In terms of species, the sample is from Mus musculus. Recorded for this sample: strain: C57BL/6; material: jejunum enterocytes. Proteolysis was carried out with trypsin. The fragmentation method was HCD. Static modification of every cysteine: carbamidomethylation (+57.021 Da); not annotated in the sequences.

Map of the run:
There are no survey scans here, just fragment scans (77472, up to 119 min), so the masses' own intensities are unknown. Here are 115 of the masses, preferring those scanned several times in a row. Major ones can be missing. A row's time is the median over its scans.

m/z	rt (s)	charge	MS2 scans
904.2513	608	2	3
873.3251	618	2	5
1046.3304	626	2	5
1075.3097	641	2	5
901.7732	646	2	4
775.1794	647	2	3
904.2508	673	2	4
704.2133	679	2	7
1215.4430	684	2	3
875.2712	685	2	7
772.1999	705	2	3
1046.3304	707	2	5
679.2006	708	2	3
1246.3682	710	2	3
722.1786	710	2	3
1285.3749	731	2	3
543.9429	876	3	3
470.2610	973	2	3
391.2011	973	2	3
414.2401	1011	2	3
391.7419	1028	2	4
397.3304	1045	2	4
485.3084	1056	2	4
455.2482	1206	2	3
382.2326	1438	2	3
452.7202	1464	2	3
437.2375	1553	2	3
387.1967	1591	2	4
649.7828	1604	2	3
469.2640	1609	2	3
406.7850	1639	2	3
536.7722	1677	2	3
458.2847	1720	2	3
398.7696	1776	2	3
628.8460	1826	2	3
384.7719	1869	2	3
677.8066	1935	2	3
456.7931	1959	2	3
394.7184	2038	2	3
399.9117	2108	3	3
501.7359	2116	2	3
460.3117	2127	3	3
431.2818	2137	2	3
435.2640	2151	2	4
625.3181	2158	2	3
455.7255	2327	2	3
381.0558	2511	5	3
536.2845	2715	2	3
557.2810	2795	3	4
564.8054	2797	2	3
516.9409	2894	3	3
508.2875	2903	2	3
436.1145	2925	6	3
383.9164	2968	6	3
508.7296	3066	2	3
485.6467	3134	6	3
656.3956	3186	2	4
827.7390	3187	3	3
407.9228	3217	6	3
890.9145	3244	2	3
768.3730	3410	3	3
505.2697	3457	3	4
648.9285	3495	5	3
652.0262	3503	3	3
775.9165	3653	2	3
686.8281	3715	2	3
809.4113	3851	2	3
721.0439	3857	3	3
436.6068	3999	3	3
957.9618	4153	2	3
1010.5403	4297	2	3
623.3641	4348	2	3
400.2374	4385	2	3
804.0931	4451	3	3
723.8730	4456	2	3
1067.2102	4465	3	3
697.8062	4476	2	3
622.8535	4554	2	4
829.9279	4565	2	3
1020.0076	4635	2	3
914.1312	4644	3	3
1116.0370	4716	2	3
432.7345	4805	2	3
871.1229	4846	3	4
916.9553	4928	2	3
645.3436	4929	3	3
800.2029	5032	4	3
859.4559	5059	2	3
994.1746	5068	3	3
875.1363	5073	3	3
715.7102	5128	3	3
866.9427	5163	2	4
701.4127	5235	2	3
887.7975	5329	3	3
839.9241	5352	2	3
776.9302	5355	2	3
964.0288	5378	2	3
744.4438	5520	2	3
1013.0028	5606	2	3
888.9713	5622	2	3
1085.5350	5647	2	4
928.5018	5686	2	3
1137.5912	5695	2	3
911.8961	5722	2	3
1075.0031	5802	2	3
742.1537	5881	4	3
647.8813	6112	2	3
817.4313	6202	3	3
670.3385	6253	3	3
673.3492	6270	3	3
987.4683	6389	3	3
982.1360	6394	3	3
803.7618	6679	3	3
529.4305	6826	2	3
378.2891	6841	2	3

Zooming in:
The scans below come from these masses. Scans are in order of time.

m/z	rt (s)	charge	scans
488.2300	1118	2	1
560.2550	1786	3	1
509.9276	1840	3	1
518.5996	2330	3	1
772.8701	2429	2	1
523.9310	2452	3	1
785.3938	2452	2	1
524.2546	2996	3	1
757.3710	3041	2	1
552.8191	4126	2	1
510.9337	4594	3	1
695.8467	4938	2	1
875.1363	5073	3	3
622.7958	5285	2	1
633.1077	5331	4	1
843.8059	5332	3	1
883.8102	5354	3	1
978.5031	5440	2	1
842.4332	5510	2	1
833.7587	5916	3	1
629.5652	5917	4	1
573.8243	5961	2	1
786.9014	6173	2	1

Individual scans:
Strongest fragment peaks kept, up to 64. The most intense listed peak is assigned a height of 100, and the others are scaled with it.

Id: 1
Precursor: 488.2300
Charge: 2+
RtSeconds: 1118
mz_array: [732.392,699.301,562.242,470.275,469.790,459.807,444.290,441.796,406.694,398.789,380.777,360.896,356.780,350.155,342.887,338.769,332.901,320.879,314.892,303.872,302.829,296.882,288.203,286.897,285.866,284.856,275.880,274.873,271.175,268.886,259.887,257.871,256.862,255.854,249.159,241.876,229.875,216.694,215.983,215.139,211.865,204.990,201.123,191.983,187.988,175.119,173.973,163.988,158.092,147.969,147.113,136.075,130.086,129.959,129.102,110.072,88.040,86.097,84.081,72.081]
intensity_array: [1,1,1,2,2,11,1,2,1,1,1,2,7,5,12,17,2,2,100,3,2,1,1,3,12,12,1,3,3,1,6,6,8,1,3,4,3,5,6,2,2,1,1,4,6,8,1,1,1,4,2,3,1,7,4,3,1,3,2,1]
Candidate sequences:
  YLHEEER 90%
Peak identities:
86.097 Imm-L/I
110.072 Imm-H
136.075 Imm-Y
158.092 y1-NH3
175.119 y1
249.159 a2
350.155 y5 2+
406.694 y6 2+
562.242 y4
699.301 y5

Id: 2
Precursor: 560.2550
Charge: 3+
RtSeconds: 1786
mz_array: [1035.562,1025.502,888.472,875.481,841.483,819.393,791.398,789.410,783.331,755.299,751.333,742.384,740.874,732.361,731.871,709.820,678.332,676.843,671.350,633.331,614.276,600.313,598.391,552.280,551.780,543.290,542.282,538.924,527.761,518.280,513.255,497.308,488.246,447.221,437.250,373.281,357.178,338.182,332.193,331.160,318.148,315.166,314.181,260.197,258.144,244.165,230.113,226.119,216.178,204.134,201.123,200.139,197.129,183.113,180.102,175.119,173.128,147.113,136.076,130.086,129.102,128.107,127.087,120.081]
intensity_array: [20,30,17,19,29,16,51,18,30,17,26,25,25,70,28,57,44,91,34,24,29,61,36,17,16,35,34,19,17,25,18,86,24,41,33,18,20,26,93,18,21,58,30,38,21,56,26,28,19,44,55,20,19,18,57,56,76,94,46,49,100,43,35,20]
Candidate sequences:
  LM(ox)ENGRWDEANAEK 90%
Peak identities:
129.102 y1-H2O
130.086 y1-NH3
147.113 y1
197.129 b2-CH4SO
258.144 y2-H2O
331.160 y6 2+
538.924 prec-CH4SO 3+
709.820 y12 2+
751.333 y13-CH4SO 2+
783.331 y13 2+

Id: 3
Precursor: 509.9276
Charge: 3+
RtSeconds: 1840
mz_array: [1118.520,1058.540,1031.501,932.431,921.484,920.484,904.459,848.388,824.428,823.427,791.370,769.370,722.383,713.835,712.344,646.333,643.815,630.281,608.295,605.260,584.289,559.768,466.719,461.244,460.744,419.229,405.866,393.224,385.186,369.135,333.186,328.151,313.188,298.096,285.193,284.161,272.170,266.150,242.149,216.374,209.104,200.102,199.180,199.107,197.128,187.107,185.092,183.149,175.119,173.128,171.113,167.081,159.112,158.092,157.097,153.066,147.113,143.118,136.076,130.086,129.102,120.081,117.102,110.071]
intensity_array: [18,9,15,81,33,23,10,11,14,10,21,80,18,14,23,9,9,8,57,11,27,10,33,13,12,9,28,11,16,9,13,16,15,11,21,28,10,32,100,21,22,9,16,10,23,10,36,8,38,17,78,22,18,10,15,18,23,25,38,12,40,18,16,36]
Candidate sequences:
  LGAAPSVYGGAGGHGTR 99%
Peak identities:
110.071 Imm-H
136.076 Imm-Y
143.118 a2
157.097 int PS-CO
158.092 y1-NH3
159.112 int SV-CO
167.081 int PS-H2O
171.113 b2
175.119 y1
185.092 int PS
187.107 int SV
200.102 int GAA
242.149 b3
266.150 int PSV-H2O
284.161 int PSV
285.193 a4
313.188 b4
333.186 y3
385.186 y9 2+
466.719 y10 2+
559.768 y12 2+
584.289 y6
608.295 y13 2+
643.815 y14 2+
712.344 y8
769.370 y9
932.431 y10
1031.501 y11
1118.520 y12
Probably mixed in: VCHAHPTLSEAFR, 3+, precursor 508.92. Ions: y3 393.224, b5 605.260, y6 722.383, y7 823.427, y8 920.484

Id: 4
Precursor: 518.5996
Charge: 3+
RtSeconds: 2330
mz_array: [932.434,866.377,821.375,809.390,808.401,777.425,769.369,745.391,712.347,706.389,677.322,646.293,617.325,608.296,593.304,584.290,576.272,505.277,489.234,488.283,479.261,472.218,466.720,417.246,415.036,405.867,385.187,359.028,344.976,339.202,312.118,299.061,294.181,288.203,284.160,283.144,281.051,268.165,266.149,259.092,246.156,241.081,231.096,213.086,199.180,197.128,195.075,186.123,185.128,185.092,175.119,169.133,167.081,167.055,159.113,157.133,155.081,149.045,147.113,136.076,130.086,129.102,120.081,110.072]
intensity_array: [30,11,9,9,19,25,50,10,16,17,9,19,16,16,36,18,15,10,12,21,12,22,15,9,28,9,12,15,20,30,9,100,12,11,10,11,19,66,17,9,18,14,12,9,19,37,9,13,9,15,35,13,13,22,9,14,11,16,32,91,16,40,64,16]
Against scan 3, this peptide measures about 26.02 Da heavier. Shared peaks include that scan's y1, y6, y8, y9, y9 2+, y10, y10 2+ and y13 2+. Moved by the same mass: that scan's b2 to 197.128, b3 to 268.165, b4 to 339.202.
Candidate sequences:
  (+26)-LGAAPSVYGGAGGHGTR 90%
Peak identities:
110.072 Imm-H
136.076 Imm-Y
169.133 a2
175.119 y1
197.128 b2
266.149 int PSV-H2O
268.165 b3
284.160 int PSV
339.202 b4
385.187 y9 2+
466.720 y10 2+
505.277 b6-H2O
584.290 y6
608.296 y13 2+
712.347 y8
769.369 y9
932.434 y10

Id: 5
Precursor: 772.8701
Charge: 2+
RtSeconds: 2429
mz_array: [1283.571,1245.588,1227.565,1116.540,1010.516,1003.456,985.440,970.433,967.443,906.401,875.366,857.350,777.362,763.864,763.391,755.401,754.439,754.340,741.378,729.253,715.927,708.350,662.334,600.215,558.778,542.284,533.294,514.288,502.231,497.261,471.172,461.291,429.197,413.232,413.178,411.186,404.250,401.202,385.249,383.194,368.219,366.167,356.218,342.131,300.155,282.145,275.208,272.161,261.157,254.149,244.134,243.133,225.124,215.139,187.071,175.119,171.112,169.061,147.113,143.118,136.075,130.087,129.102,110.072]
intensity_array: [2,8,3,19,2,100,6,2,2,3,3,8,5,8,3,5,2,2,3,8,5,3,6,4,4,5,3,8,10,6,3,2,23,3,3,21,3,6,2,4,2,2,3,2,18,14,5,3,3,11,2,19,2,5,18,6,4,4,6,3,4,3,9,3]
Candidate sequences:
  EGLELPEDEEEKK 99%
Peak identities:
129.102 y1-H2O
130.087 y1-NH3
143.118 int GL-CO
147.113 y1
169.061 b2-H2O
171.112 int GL
187.071 b2
215.139 int LE-CO
225.124 int LE-H2O
243.133 int LE
272.161 a3
275.208 y2
282.145 b3-H2O
300.155 b3
342.131 int PED
356.218 int LEL
401.202 a4
404.250 y3
411.186 b4-H2O
429.197 b4
471.172 int PEDE
502.231 y8 2+
514.288 a5
533.294 y4
542.284 b5
558.778 y9 2+
600.215 int PEDEE
662.334 y5
708.350 y12 2+
729.253 int PEDEEE
763.864 prec-H2O 2+
777.362 y6
906.401 y7
985.440 y8-H2O
1003.456 y8
1116.540 y9
1227.565 y10-H2O
1245.588 y10

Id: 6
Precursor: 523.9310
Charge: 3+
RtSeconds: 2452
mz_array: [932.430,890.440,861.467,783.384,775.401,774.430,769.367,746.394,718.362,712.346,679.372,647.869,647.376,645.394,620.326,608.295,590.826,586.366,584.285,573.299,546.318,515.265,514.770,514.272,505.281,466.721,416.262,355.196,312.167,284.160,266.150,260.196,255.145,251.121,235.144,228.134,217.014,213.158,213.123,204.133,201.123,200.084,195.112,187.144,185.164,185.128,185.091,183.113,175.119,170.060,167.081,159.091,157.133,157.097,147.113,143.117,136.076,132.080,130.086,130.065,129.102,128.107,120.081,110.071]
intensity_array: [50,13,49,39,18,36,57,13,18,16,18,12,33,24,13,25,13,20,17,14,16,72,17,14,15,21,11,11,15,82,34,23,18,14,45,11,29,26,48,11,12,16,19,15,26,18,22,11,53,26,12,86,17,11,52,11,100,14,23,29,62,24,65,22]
Relative to scan 3, the neutral mass is about 42.01 Da heavier. The peaks in common include scan 3's y1, y6, y8, y9, y10, y10 2+ and y13 2+. Shifted by that mass: that scan's b2 to 213.123, b3 to 284.160, b4 to 355.196.
Candidate sequences:
  (ac)-LGAAPSVYGGAGGHGTR 80%
Peak identities:
110.071 Imm-H
128.107 a1
136.076 Imm-Y
175.119 y1
185.128 a2
195.112 b2-H2O
213.123 b2
266.150 b3-H2O
284.160 b3
355.196 b4
466.721 y10 2+
584.285 y6
608.295 y13 2+
712.346 y8
769.367 y9
932.430 y10

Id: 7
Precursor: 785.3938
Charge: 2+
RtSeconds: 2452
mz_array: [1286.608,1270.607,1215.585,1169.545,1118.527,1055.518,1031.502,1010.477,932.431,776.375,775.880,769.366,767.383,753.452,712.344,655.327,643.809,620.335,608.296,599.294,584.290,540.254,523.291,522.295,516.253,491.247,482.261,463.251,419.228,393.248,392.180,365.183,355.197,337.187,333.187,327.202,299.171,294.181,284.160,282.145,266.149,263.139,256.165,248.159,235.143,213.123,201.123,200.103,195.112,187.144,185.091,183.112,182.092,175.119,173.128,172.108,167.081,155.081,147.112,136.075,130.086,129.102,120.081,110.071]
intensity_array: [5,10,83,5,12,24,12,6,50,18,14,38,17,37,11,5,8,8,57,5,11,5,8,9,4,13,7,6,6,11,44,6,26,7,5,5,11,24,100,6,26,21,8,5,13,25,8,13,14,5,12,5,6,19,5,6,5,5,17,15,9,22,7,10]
Relative to scan 3, the neutral mass is about 42.01 Da heavier. The peaks in common include that scan's y6, y8, y9, y10, y11, y12, y13 2+ and y14 2+. Shifted by that mass: scan 3's b2 to 213.123, b3 to 284.160, b4 to 355.197.
Candidate sequences:
  (ac)-LGAAPSVYGGAGGHGTR 70%
Peak identities:
110.071 Imm-H
136.075 Imm-Y
167.081 int PS-H2O
175.119 y1
185.091 int PS
195.112 b2-H2O
200.103 int GAA
213.123 b2
235.143 int VY-CO
256.165 a3
263.139 int VY
266.149 b3-H2O
284.160 b3
327.202 a4
333.187 y3
337.187 b4-H2O
355.197 b4
516.253 y11 2+
584.290 y6
599.294 y13-H2O 2+
608.296 y13 2+
620.335 b7-H2O
643.809 y14 2+
655.327 y7
712.344 y8
769.366 y9
932.431 y10
1031.502 y11
1118.527 y12
1215.585 y13
1286.608 y14

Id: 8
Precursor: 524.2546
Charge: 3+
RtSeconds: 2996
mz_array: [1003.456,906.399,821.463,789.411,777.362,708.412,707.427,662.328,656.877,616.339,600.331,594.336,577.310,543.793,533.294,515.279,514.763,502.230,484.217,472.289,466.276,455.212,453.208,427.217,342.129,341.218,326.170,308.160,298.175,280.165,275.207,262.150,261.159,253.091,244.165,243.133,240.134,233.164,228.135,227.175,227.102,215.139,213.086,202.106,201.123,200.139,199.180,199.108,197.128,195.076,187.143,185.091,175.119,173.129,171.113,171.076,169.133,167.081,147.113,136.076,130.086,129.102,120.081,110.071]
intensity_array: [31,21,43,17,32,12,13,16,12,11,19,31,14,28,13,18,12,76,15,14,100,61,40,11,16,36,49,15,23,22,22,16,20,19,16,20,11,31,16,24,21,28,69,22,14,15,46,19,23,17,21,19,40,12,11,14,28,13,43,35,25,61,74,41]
Compared with scan 5, the neutral mass is about 26.02 Da heavier. The peaks in common include that scan's y1, y2, y4, y5, y6, y7, y8 and y8 2+. Moved by the same mass: scan 5's b2 to 213.086, b3 to 326.170, b4 to 455.212.
Candidate sequences:
  (+26)-EGLELPEDEEEKK 90%
Peak identities:
129.102 y1-H2O
130.086 y1-NH3
147.113 y1
185.091 a2
195.076 b2-H2O
213.086 b2
275.207 y2
298.175 a3
308.160 b3-H2O
326.170 b3
342.129 int PED
427.217 a4
455.212 b4
502.230 y8 2+
515.279 y4-H2O
533.294 y4
662.328 y5
777.362 y6
906.399 y7
1003.456 y8

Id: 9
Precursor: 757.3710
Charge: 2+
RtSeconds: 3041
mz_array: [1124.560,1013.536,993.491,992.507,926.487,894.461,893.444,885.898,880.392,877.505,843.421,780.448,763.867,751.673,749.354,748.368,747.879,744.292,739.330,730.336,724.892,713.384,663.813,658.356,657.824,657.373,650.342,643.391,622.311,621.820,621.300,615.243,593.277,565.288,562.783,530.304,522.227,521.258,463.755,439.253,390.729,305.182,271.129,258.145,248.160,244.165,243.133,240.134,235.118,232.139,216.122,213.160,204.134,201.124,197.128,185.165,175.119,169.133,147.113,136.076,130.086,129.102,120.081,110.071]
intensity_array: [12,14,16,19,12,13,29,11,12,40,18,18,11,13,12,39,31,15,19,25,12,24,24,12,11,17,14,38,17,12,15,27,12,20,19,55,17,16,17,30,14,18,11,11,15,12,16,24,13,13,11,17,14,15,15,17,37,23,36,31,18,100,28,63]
Candidate sequences:
  (ac)-DLNHVCVISETGK 65%
Peak identities:
110.071 Imm-H
129.102 y1-H2O
130.086 y1-NH3
147.113 y1
204.134 y2
243.133 a2
271.129 b2
305.182 y3
521.258 y5
522.227 b4
565.288 y10 2+
621.300 b5
622.311 y11 2+
748.368 prec-H2O 2+
880.392 b7
893.444 y8
992.507 y9
993.491 b8

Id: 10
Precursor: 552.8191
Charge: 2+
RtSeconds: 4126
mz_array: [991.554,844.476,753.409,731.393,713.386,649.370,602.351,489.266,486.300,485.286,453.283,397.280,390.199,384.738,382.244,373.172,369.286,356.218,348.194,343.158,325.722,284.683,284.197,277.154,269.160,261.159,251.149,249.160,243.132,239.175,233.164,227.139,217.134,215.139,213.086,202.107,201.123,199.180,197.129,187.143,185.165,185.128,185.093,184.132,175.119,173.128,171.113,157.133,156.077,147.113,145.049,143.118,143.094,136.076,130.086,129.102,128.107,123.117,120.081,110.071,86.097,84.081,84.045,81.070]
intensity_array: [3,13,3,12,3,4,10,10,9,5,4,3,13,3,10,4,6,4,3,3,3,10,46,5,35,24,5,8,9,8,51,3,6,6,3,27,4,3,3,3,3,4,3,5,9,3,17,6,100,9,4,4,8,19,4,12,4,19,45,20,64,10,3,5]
Candidate sequences:
  LFLEIVNEK 99%
Peak identities:
84.045 Imm-E-H2O
84.081 Imm-K-NH3
86.097 Imm-L/I
120.081 Imm-F
129.102 y1-H2O
130.086 y1-NH3
147.113 y1
233.164 a2
261.159 b2
343.158 int VNE
356.218 int LEI
373.172 y3-NH3
390.199 y3
489.266 y4
602.351 y5
713.386 y6-H2O
731.393 y6
844.476 y7
991.554 y8

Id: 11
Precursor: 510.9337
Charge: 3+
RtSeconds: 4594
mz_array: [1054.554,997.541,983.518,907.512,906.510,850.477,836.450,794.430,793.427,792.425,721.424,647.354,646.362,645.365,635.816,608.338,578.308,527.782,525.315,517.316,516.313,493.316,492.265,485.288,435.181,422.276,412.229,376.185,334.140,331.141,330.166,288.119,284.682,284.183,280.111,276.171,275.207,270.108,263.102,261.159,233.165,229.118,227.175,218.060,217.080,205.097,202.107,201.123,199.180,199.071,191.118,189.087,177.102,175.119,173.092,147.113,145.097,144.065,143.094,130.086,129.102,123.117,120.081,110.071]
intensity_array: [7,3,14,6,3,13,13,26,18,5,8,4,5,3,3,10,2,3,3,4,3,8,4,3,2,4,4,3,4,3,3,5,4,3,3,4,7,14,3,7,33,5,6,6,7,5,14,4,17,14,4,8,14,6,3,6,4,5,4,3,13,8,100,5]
Candidate sequences:
  FLDTAFDLDAFKK 99%
Peak identities:
120.081 Imm-F
129.102 y1-H2O
130.086 y1-NH3
145.097 int TA-CO
147.113 y1
173.092 int TA
189.087 int DT-CO
199.071 int DT-H2O
201.123 int LD-CO
217.080 int DT
229.118 int LD
233.165 a2
261.159 b2
263.102 int FD
270.108 int DTA-H2O
275.207 y2
276.171 int FK
288.119 int DTA
330.166 int LDT
334.140 int AFD
376.185 b3
422.276 y3
492.265 y8 2+
493.316 y4
527.782 y9 2+
578.308 y10 2+
608.338 y5
635.816 y11 2+
721.424 y6
836.450 y7
983.518 y8
1054.554 y9

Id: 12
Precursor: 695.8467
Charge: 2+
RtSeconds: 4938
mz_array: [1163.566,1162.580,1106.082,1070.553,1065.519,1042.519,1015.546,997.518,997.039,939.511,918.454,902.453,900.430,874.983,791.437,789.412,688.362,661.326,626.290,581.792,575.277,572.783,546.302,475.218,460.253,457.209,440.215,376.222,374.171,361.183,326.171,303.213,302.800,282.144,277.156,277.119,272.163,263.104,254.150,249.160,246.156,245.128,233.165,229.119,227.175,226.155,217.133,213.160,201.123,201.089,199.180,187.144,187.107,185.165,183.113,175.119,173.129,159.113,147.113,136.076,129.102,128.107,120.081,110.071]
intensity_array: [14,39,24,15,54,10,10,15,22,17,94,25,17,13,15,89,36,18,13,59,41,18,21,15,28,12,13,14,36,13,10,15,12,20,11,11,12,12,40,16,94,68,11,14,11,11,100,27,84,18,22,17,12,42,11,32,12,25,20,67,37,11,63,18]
Candidate sequences:
  DLPFETLDVDAR 99%
Peak identities:
120.081 Imm-F
175.119 y1
201.123 a2
217.133 int PF-CO
229.119 b2
245.128 int PF
246.156 y2
277.119 int FE
326.171 b3
361.183 y3
374.171 int PFE
460.253 y4
475.218 int PFET
572.783 y10-H2O 2+
575.277 y5
581.792 y10 2+
688.362 y6
789.412 y7
918.454 y8
1065.519 y9
1162.580 y10

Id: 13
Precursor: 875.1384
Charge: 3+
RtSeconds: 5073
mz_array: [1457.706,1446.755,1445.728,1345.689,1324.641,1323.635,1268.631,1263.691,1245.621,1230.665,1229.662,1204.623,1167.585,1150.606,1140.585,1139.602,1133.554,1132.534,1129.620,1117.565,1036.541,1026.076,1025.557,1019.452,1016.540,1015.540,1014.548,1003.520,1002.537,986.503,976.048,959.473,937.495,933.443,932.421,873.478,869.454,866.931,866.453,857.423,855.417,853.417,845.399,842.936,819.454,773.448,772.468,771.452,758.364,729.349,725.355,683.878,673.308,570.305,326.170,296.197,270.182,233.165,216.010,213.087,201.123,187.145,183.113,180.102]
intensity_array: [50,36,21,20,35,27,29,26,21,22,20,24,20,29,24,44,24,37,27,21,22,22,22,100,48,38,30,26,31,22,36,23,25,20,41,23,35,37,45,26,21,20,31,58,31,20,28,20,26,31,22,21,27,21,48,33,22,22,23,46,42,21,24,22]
Candidate sequences:
  SKDDQVTVIGAGVTLHEALAAAESLK 60%
Peak identities:
570.305 y11 2+
673.308 b6
855.417 b8-H2O
866.931 b17-H2O 2+
869.454 prec-NH3 3+
959.473 b19-NH3 2+
976.048 y20 2+
986.503 b9
1002.537 y10
1003.520 b20 2+
1025.557 y21 2+
1139.602 y11
1204.623 y24 2+

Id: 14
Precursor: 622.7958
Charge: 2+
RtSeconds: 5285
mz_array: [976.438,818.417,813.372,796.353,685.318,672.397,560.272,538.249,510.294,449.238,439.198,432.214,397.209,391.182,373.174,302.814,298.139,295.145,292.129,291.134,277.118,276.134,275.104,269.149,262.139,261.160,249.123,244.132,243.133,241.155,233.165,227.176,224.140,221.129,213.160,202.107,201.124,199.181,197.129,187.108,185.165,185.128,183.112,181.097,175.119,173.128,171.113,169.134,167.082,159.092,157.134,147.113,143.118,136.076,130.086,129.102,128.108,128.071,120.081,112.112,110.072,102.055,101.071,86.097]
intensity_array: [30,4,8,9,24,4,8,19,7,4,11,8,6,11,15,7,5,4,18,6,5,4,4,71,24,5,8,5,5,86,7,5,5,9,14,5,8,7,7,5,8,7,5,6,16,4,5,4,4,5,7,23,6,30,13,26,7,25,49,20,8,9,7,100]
Candidate sequences:
  (+26)-IEYQFFEDK 85%
Peak identities:
86.097 Imm-L/I
101.071 Imm-Q
102.055 Imm-E
112.112 a1
120.081 Imm-F
129.102 y1-H2O
130.086 y1-NH3
136.076 Imm-Y
147.113 y1
241.155 a2
244.132 y2-H2O
249.123 int FE-CO
262.139 y2
269.149 b2
276.134 int QF
277.118 int FE
292.129 int YQ
295.145 int FF
373.174 y3-H2O
391.182 y3
432.214 b3
439.198 int YQF
538.249 y4
560.272 b4
685.318 y5
796.353 y6-NH3
813.372 y6
976.438 y7

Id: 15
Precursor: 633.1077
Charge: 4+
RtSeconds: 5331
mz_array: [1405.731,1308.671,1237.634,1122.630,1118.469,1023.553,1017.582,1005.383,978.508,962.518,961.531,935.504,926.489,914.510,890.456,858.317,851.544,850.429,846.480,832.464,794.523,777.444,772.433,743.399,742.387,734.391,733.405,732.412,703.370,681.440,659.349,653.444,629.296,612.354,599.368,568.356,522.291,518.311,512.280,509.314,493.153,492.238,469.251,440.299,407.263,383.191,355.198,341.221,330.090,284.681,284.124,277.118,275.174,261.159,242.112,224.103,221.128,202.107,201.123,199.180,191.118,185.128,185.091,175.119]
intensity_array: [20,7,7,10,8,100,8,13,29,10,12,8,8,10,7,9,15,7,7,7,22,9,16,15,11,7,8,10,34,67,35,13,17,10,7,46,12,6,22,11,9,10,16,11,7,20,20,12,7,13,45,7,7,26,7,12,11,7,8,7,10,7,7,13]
Candidate sequences:
  RAVLQLLGTTAPADVPALLHWMR 99%
Peak identities:
175.119 y1
185.128 int AL
284.124 int PAD
284.681 b5 2+
341.221 b6 2+
383.191 int PADV
440.299 b4
469.251 y12 3+
492.238 y3
512.280 y8 2+
568.356 b5
629.296 y4
653.444 a6
681.440 b6
703.370 y12 2+
742.387 y5
794.523 b7
851.544 b8
1023.553 y8
1122.630 y9
1405.731 y12

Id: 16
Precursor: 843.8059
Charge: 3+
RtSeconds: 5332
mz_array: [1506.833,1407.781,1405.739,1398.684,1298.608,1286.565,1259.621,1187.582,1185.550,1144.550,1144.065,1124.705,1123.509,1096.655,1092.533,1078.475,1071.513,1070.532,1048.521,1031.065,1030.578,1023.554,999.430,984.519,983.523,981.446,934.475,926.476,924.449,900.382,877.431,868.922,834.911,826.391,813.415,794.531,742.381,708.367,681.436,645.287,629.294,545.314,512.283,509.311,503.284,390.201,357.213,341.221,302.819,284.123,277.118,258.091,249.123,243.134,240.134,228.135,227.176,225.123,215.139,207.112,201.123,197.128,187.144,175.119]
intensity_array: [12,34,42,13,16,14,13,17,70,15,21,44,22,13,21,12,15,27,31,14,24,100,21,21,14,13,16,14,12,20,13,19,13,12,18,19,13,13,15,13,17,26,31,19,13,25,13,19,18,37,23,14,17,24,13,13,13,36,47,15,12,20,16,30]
Same neutral mass as scan 15, in a different charge state and at about the same time. The peaks in common include scan 15's b6 2+, b7, y1, y4, y5, y8, y8 2+ and y12.
Candidate sequences:
  RAVLQLLGTTAPADVPALLHWMR 90%
Peak identities:
175.119 y1
240.134 int APA
284.123 int PAD
341.221 b6 2+
512.283 y8 2+
629.294 y4
681.436 b6
742.381 y5
794.531 b7
1023.554 y8
1405.739 y12
1407.781 b14

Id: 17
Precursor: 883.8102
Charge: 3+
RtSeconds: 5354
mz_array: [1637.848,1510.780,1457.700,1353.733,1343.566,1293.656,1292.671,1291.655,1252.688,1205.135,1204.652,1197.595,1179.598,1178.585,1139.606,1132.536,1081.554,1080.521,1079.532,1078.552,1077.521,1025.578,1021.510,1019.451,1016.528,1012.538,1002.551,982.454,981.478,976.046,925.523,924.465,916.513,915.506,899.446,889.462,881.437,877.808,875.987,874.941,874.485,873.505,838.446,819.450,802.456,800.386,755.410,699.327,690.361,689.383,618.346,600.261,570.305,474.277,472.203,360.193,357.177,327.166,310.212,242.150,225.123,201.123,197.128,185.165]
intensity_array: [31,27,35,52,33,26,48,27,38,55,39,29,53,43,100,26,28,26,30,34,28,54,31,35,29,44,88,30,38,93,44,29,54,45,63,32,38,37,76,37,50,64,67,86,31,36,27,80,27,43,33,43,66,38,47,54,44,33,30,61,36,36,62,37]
Candidate sequences:
  (+26)-SKDDQVTVIGAGVTLHEALAAAESLK 85%
Peak identities:
201.123 int VT
225.123 b2-NH3
242.150 b2
357.177 b3
472.203 b4
570.305 y11 2+
600.261 b5
618.346 y6
689.383 y7
690.361 b14-H2O 2+
699.327 b6
755.410 y15 2+
800.386 b7
802.456 y8
819.450 y17 2+
873.505 y9
875.987 y18 2+
877.808 prec-H2O 3+
881.437 b8-H2O
899.446 b8
916.513 y19-H2O 2+
924.465 b18 2+
925.523 y19 2+
976.046 y20 2+
1002.551 y10
1012.538 b9
1016.528 b20 2+
1025.578 y21 2+
1139.606 y11
1179.598 b12-H2O
1197.595 b12
1204.652 y24 2+
1252.688 y12
1353.733 y13

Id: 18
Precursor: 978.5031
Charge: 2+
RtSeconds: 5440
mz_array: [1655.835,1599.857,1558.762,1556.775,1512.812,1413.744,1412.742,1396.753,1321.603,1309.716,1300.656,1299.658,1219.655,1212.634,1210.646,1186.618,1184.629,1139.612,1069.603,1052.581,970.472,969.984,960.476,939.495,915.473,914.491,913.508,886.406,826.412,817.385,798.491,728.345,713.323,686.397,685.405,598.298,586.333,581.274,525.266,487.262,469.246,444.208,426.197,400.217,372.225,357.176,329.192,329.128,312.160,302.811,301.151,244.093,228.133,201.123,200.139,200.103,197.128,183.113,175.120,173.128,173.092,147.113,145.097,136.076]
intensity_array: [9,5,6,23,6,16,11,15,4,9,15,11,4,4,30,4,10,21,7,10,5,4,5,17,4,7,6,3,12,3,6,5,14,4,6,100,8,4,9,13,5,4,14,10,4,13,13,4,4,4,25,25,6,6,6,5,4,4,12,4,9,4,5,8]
Candidate sequences:
  TAQVCSVASLLLDPYYR 99%
Peak identities:
136.076 Imm-Y
145.097 a2
173.092 b2
173.128 int SL-CO
175.120 y1
183.113 int SL-H2O
200.103 int AQ
200.139 int QV-CO
201.123 int SL
228.133 int QV
301.151 b3
372.225 a4
400.217 b4
581.274 y4-NH3
598.298 y4
713.323 y5
728.345 b7-H2O
817.385 b8
826.412 y6
886.406 b9-H2O
939.495 y7
969.984 prec-NH3 2+
1052.581 y8
1139.612 y9
1210.646 y10
1309.716 y11
1396.753 y12
1556.775 y13
1655.835 y14

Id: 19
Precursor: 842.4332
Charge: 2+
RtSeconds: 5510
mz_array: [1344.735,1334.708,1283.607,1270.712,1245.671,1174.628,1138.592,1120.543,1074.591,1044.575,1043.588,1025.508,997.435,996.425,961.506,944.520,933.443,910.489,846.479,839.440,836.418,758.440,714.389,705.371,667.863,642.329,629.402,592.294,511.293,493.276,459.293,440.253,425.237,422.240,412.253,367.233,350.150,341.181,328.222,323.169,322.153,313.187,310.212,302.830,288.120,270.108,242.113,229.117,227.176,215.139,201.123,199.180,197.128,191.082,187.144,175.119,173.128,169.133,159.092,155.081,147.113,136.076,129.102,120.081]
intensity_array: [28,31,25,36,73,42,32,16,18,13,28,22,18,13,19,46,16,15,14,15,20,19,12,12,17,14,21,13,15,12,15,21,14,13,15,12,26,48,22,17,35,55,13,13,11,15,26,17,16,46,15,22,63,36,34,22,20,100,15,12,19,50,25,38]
Candidate sequences:
  YWPVLDATFVM(ox)VAR 90%
Peak identities:
120.081 Imm-F
136.076 Imm-Y
159.092 Imm-W
175.119 y1
322.153 a2
350.150 b2
667.863 y12 2+
839.440 y7
846.479 y8-CH4SO
910.489 y8
961.506 y9-CH4SO
1025.508 y9
1074.591 y10-CH4SO
1138.592 y10
1270.712 y12-CH4SO
1334.708 y12

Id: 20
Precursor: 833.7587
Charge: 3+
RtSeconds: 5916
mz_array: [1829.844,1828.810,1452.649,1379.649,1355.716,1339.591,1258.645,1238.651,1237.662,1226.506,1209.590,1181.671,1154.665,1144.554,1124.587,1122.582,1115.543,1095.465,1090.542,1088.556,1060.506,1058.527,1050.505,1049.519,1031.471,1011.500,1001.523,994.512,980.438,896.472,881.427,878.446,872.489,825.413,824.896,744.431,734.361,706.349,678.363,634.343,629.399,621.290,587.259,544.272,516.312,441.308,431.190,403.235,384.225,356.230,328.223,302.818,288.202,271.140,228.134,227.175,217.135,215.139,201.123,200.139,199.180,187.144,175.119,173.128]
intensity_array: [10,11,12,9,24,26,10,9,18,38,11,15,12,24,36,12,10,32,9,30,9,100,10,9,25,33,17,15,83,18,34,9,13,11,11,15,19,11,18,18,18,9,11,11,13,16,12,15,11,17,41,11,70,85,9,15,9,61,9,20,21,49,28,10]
Candidate sequences:
  GVNLPNAEVDLPGLSEQDLLDLR with a sodium ion in place of a proton (+21.982 Da); the site is not settled 90%
Peak identities:
175.119 y1
271.140 b3
288.202 y2
356.230 a4
384.225 b4
403.235 y3
516.312 y4
629.399 y5
678.363 y12 2+
744.431 y6
872.489 y7
1001.523 y8
1031.471 b10
1049.519 y19-H2O 2+
1058.527 y19 2+
1088.556 y9
1144.554 b11
1258.645 y11
1355.716 y12

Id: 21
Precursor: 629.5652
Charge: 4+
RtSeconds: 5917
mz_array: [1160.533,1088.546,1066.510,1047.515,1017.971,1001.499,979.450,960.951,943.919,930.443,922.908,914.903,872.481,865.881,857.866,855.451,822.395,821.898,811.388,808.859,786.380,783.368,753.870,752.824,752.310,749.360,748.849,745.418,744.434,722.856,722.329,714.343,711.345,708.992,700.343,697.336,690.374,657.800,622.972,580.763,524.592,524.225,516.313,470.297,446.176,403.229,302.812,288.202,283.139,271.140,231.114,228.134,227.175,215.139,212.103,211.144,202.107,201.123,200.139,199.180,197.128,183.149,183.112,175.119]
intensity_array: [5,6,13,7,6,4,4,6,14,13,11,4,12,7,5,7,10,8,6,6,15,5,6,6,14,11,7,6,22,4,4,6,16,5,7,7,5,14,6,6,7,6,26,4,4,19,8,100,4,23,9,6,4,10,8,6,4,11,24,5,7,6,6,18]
Against scan 20, this peptide measures about 15.98 Da heavier. Shared peaks include scan 20's b3, y1, y2, y3, y4, y7 and y9. Shifted by that mass, divided by the ion's charge: scan 20's b11 to 1160.533, y19 2+ to 1066.510.
Candidate sequences:
  GVNLPNAEVDLPGLSEQDLLDLR with a calcium ion in place of two protons (+37.947 Da); the site is not settled 90%
Peak identities:
175.119 y1
183.112 int LS-H2O
183.149 int LP-CO
199.180 int LL-CO
200.139 int NL-CO
201.123 int LS
211.144 int LP
212.103 int PN
227.175 int LL
228.134 int NL
271.140 b3
283.139 int PNA
288.202 y2
403.229 y3
516.313 y4
811.388 y14 2+
855.451 y7-NH3
872.481 y7
1066.510 y19 2+
1088.546 y9
1160.533 b11

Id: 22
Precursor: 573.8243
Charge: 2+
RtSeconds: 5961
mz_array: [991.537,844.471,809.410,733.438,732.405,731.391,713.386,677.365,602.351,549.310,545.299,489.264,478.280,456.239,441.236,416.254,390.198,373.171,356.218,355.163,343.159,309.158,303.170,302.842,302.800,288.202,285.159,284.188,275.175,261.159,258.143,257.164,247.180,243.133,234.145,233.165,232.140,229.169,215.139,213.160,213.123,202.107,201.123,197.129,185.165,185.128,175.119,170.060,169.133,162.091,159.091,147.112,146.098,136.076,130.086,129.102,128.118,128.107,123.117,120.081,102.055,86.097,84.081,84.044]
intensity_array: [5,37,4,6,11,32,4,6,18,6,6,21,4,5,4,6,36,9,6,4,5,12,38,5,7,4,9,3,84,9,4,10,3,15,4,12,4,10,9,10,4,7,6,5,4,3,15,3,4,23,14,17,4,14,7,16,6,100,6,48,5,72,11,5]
Compared with scan 10, this peptide measures about 42.01 Da heavier. Shared peaks include scan 10's y1, y3, y4, y5, y6, y7 and y8. Moved by the same mass: scan 10's b2 to 303.170.
Candidate sequences:
  (ac)-LFLEIVNEK 85%
Peak identities:
84.044 Imm-E-H2O
84.081 Imm-K-NH3
86.097 Imm-L/I
102.055 Imm-E
120.081 Imm-F
128.107 a1
129.102 y1-H2O
130.086 y1-NH3
147.112 y1
185.165 int IV-CO
213.160 int IV
215.139 int LE-CO
233.165 int FL-CO
243.133 int LE
258.143 y2-H2O
261.159 int FL
275.175 a2
285.159 b2-H2O
303.170 b2
343.159 int VNE
356.218 int LEI
373.171 y3-NH3
390.198 y3
416.254 b3
489.264 y4
545.299 b4
602.351 y5
713.386 y6-H2O
731.391 y6
844.471 y7
991.537 y8

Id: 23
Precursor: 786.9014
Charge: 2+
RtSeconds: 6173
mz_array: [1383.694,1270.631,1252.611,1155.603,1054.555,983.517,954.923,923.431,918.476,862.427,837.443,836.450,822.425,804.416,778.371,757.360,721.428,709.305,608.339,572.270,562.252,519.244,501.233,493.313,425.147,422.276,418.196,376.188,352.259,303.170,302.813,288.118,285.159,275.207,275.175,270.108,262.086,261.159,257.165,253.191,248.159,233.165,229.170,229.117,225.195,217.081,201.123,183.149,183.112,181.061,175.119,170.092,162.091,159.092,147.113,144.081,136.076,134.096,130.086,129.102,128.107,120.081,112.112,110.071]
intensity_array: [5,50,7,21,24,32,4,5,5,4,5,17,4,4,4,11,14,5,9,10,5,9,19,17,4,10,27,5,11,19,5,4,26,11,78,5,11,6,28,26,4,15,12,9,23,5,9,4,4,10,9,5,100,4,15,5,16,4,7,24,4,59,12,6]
Compared with scan 11, this peptide measures about 42.01 Da heavier. Shared peaks include that scan's y2, y3, y4, y5, y6, y7, y8 and y9. Shifted by that mass: scan 11's b2 to 303.170, b3 to 418.196.
Candidate sequences:
  (ac)-FLDTAFDLDAFKK 80%
Peak identities:
120.081 Imm-F
129.102 y1-H2O
130.086 y1-NH3
147.113 y1
162.091 a1
201.123 int LD-CO
217.081 int DT
229.117 int LD
270.108 int DTA-H2O
275.175 a2
275.207 y2
285.159 b2-H2O
288.118 int DTA
303.170 b2
376.188 int FDL
418.196 b3
422.276 y3
493.313 y4
501.233 b4-H2O
519.244 b4
572.270 b5-H2O
608.339 y5
721.428 y6
836.450 y7
983.517 y8
1054.555 y9
1155.603 y10
1252.611 y11-H2O
1270.631 y11

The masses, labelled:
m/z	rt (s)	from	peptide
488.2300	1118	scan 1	YLHEEER
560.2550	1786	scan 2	LM(ox)ENGRWDEANAEK
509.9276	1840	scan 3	LGAAPSVYGGAGGHGTR
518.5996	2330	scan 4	(+26)-LGAAPSVYGGAGGHGTR
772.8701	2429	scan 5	EGLELPEDEEEKK
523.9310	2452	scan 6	(ac)-LGAAPSVYGGAGGHGTR (uncertain)
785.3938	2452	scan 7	(ac)-LGAAPSVYGGAGGHGTR (uncertain)
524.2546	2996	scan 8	(+26)-EGLELPEDEEEKK
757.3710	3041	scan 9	(ac)-DLNHVCVISETGK (uncertain)
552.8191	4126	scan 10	LFLEIVNEK
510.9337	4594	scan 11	FLDTAFDLDAFKK
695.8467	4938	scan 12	DLPFETLDVDAR
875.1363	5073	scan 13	SKDDQVTVIGAGVTLHEALAAAESLK (uncertain)
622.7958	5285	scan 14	(+26)-IEYQFFEDK
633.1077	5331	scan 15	RAVLQLLGTTAPADVPALLHWMR
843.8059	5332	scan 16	RAVLQLLGTTAPADVPALLHWMR
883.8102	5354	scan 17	(+26)-SKDDQVTVIGAGVTLHEALAAAESLK
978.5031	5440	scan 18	TAQVCSVASLLLDPYYR
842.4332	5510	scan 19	YWPVLDATFVM(ox)VAR
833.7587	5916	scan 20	GVNLPNAEVDLPGLSEQDLLDLR with a sodium ion in place of a proton (+21.982 Da); the site is not settled
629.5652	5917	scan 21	GVNLPNAEVDLPGLSEQDLLDLR with a calcium ion in place of two protons (+37.947 Da); the site is not settled
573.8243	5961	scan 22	(ac)-LFLEIVNEK
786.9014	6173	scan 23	(ac)-FLDTAFDLDAFKK (uncertain)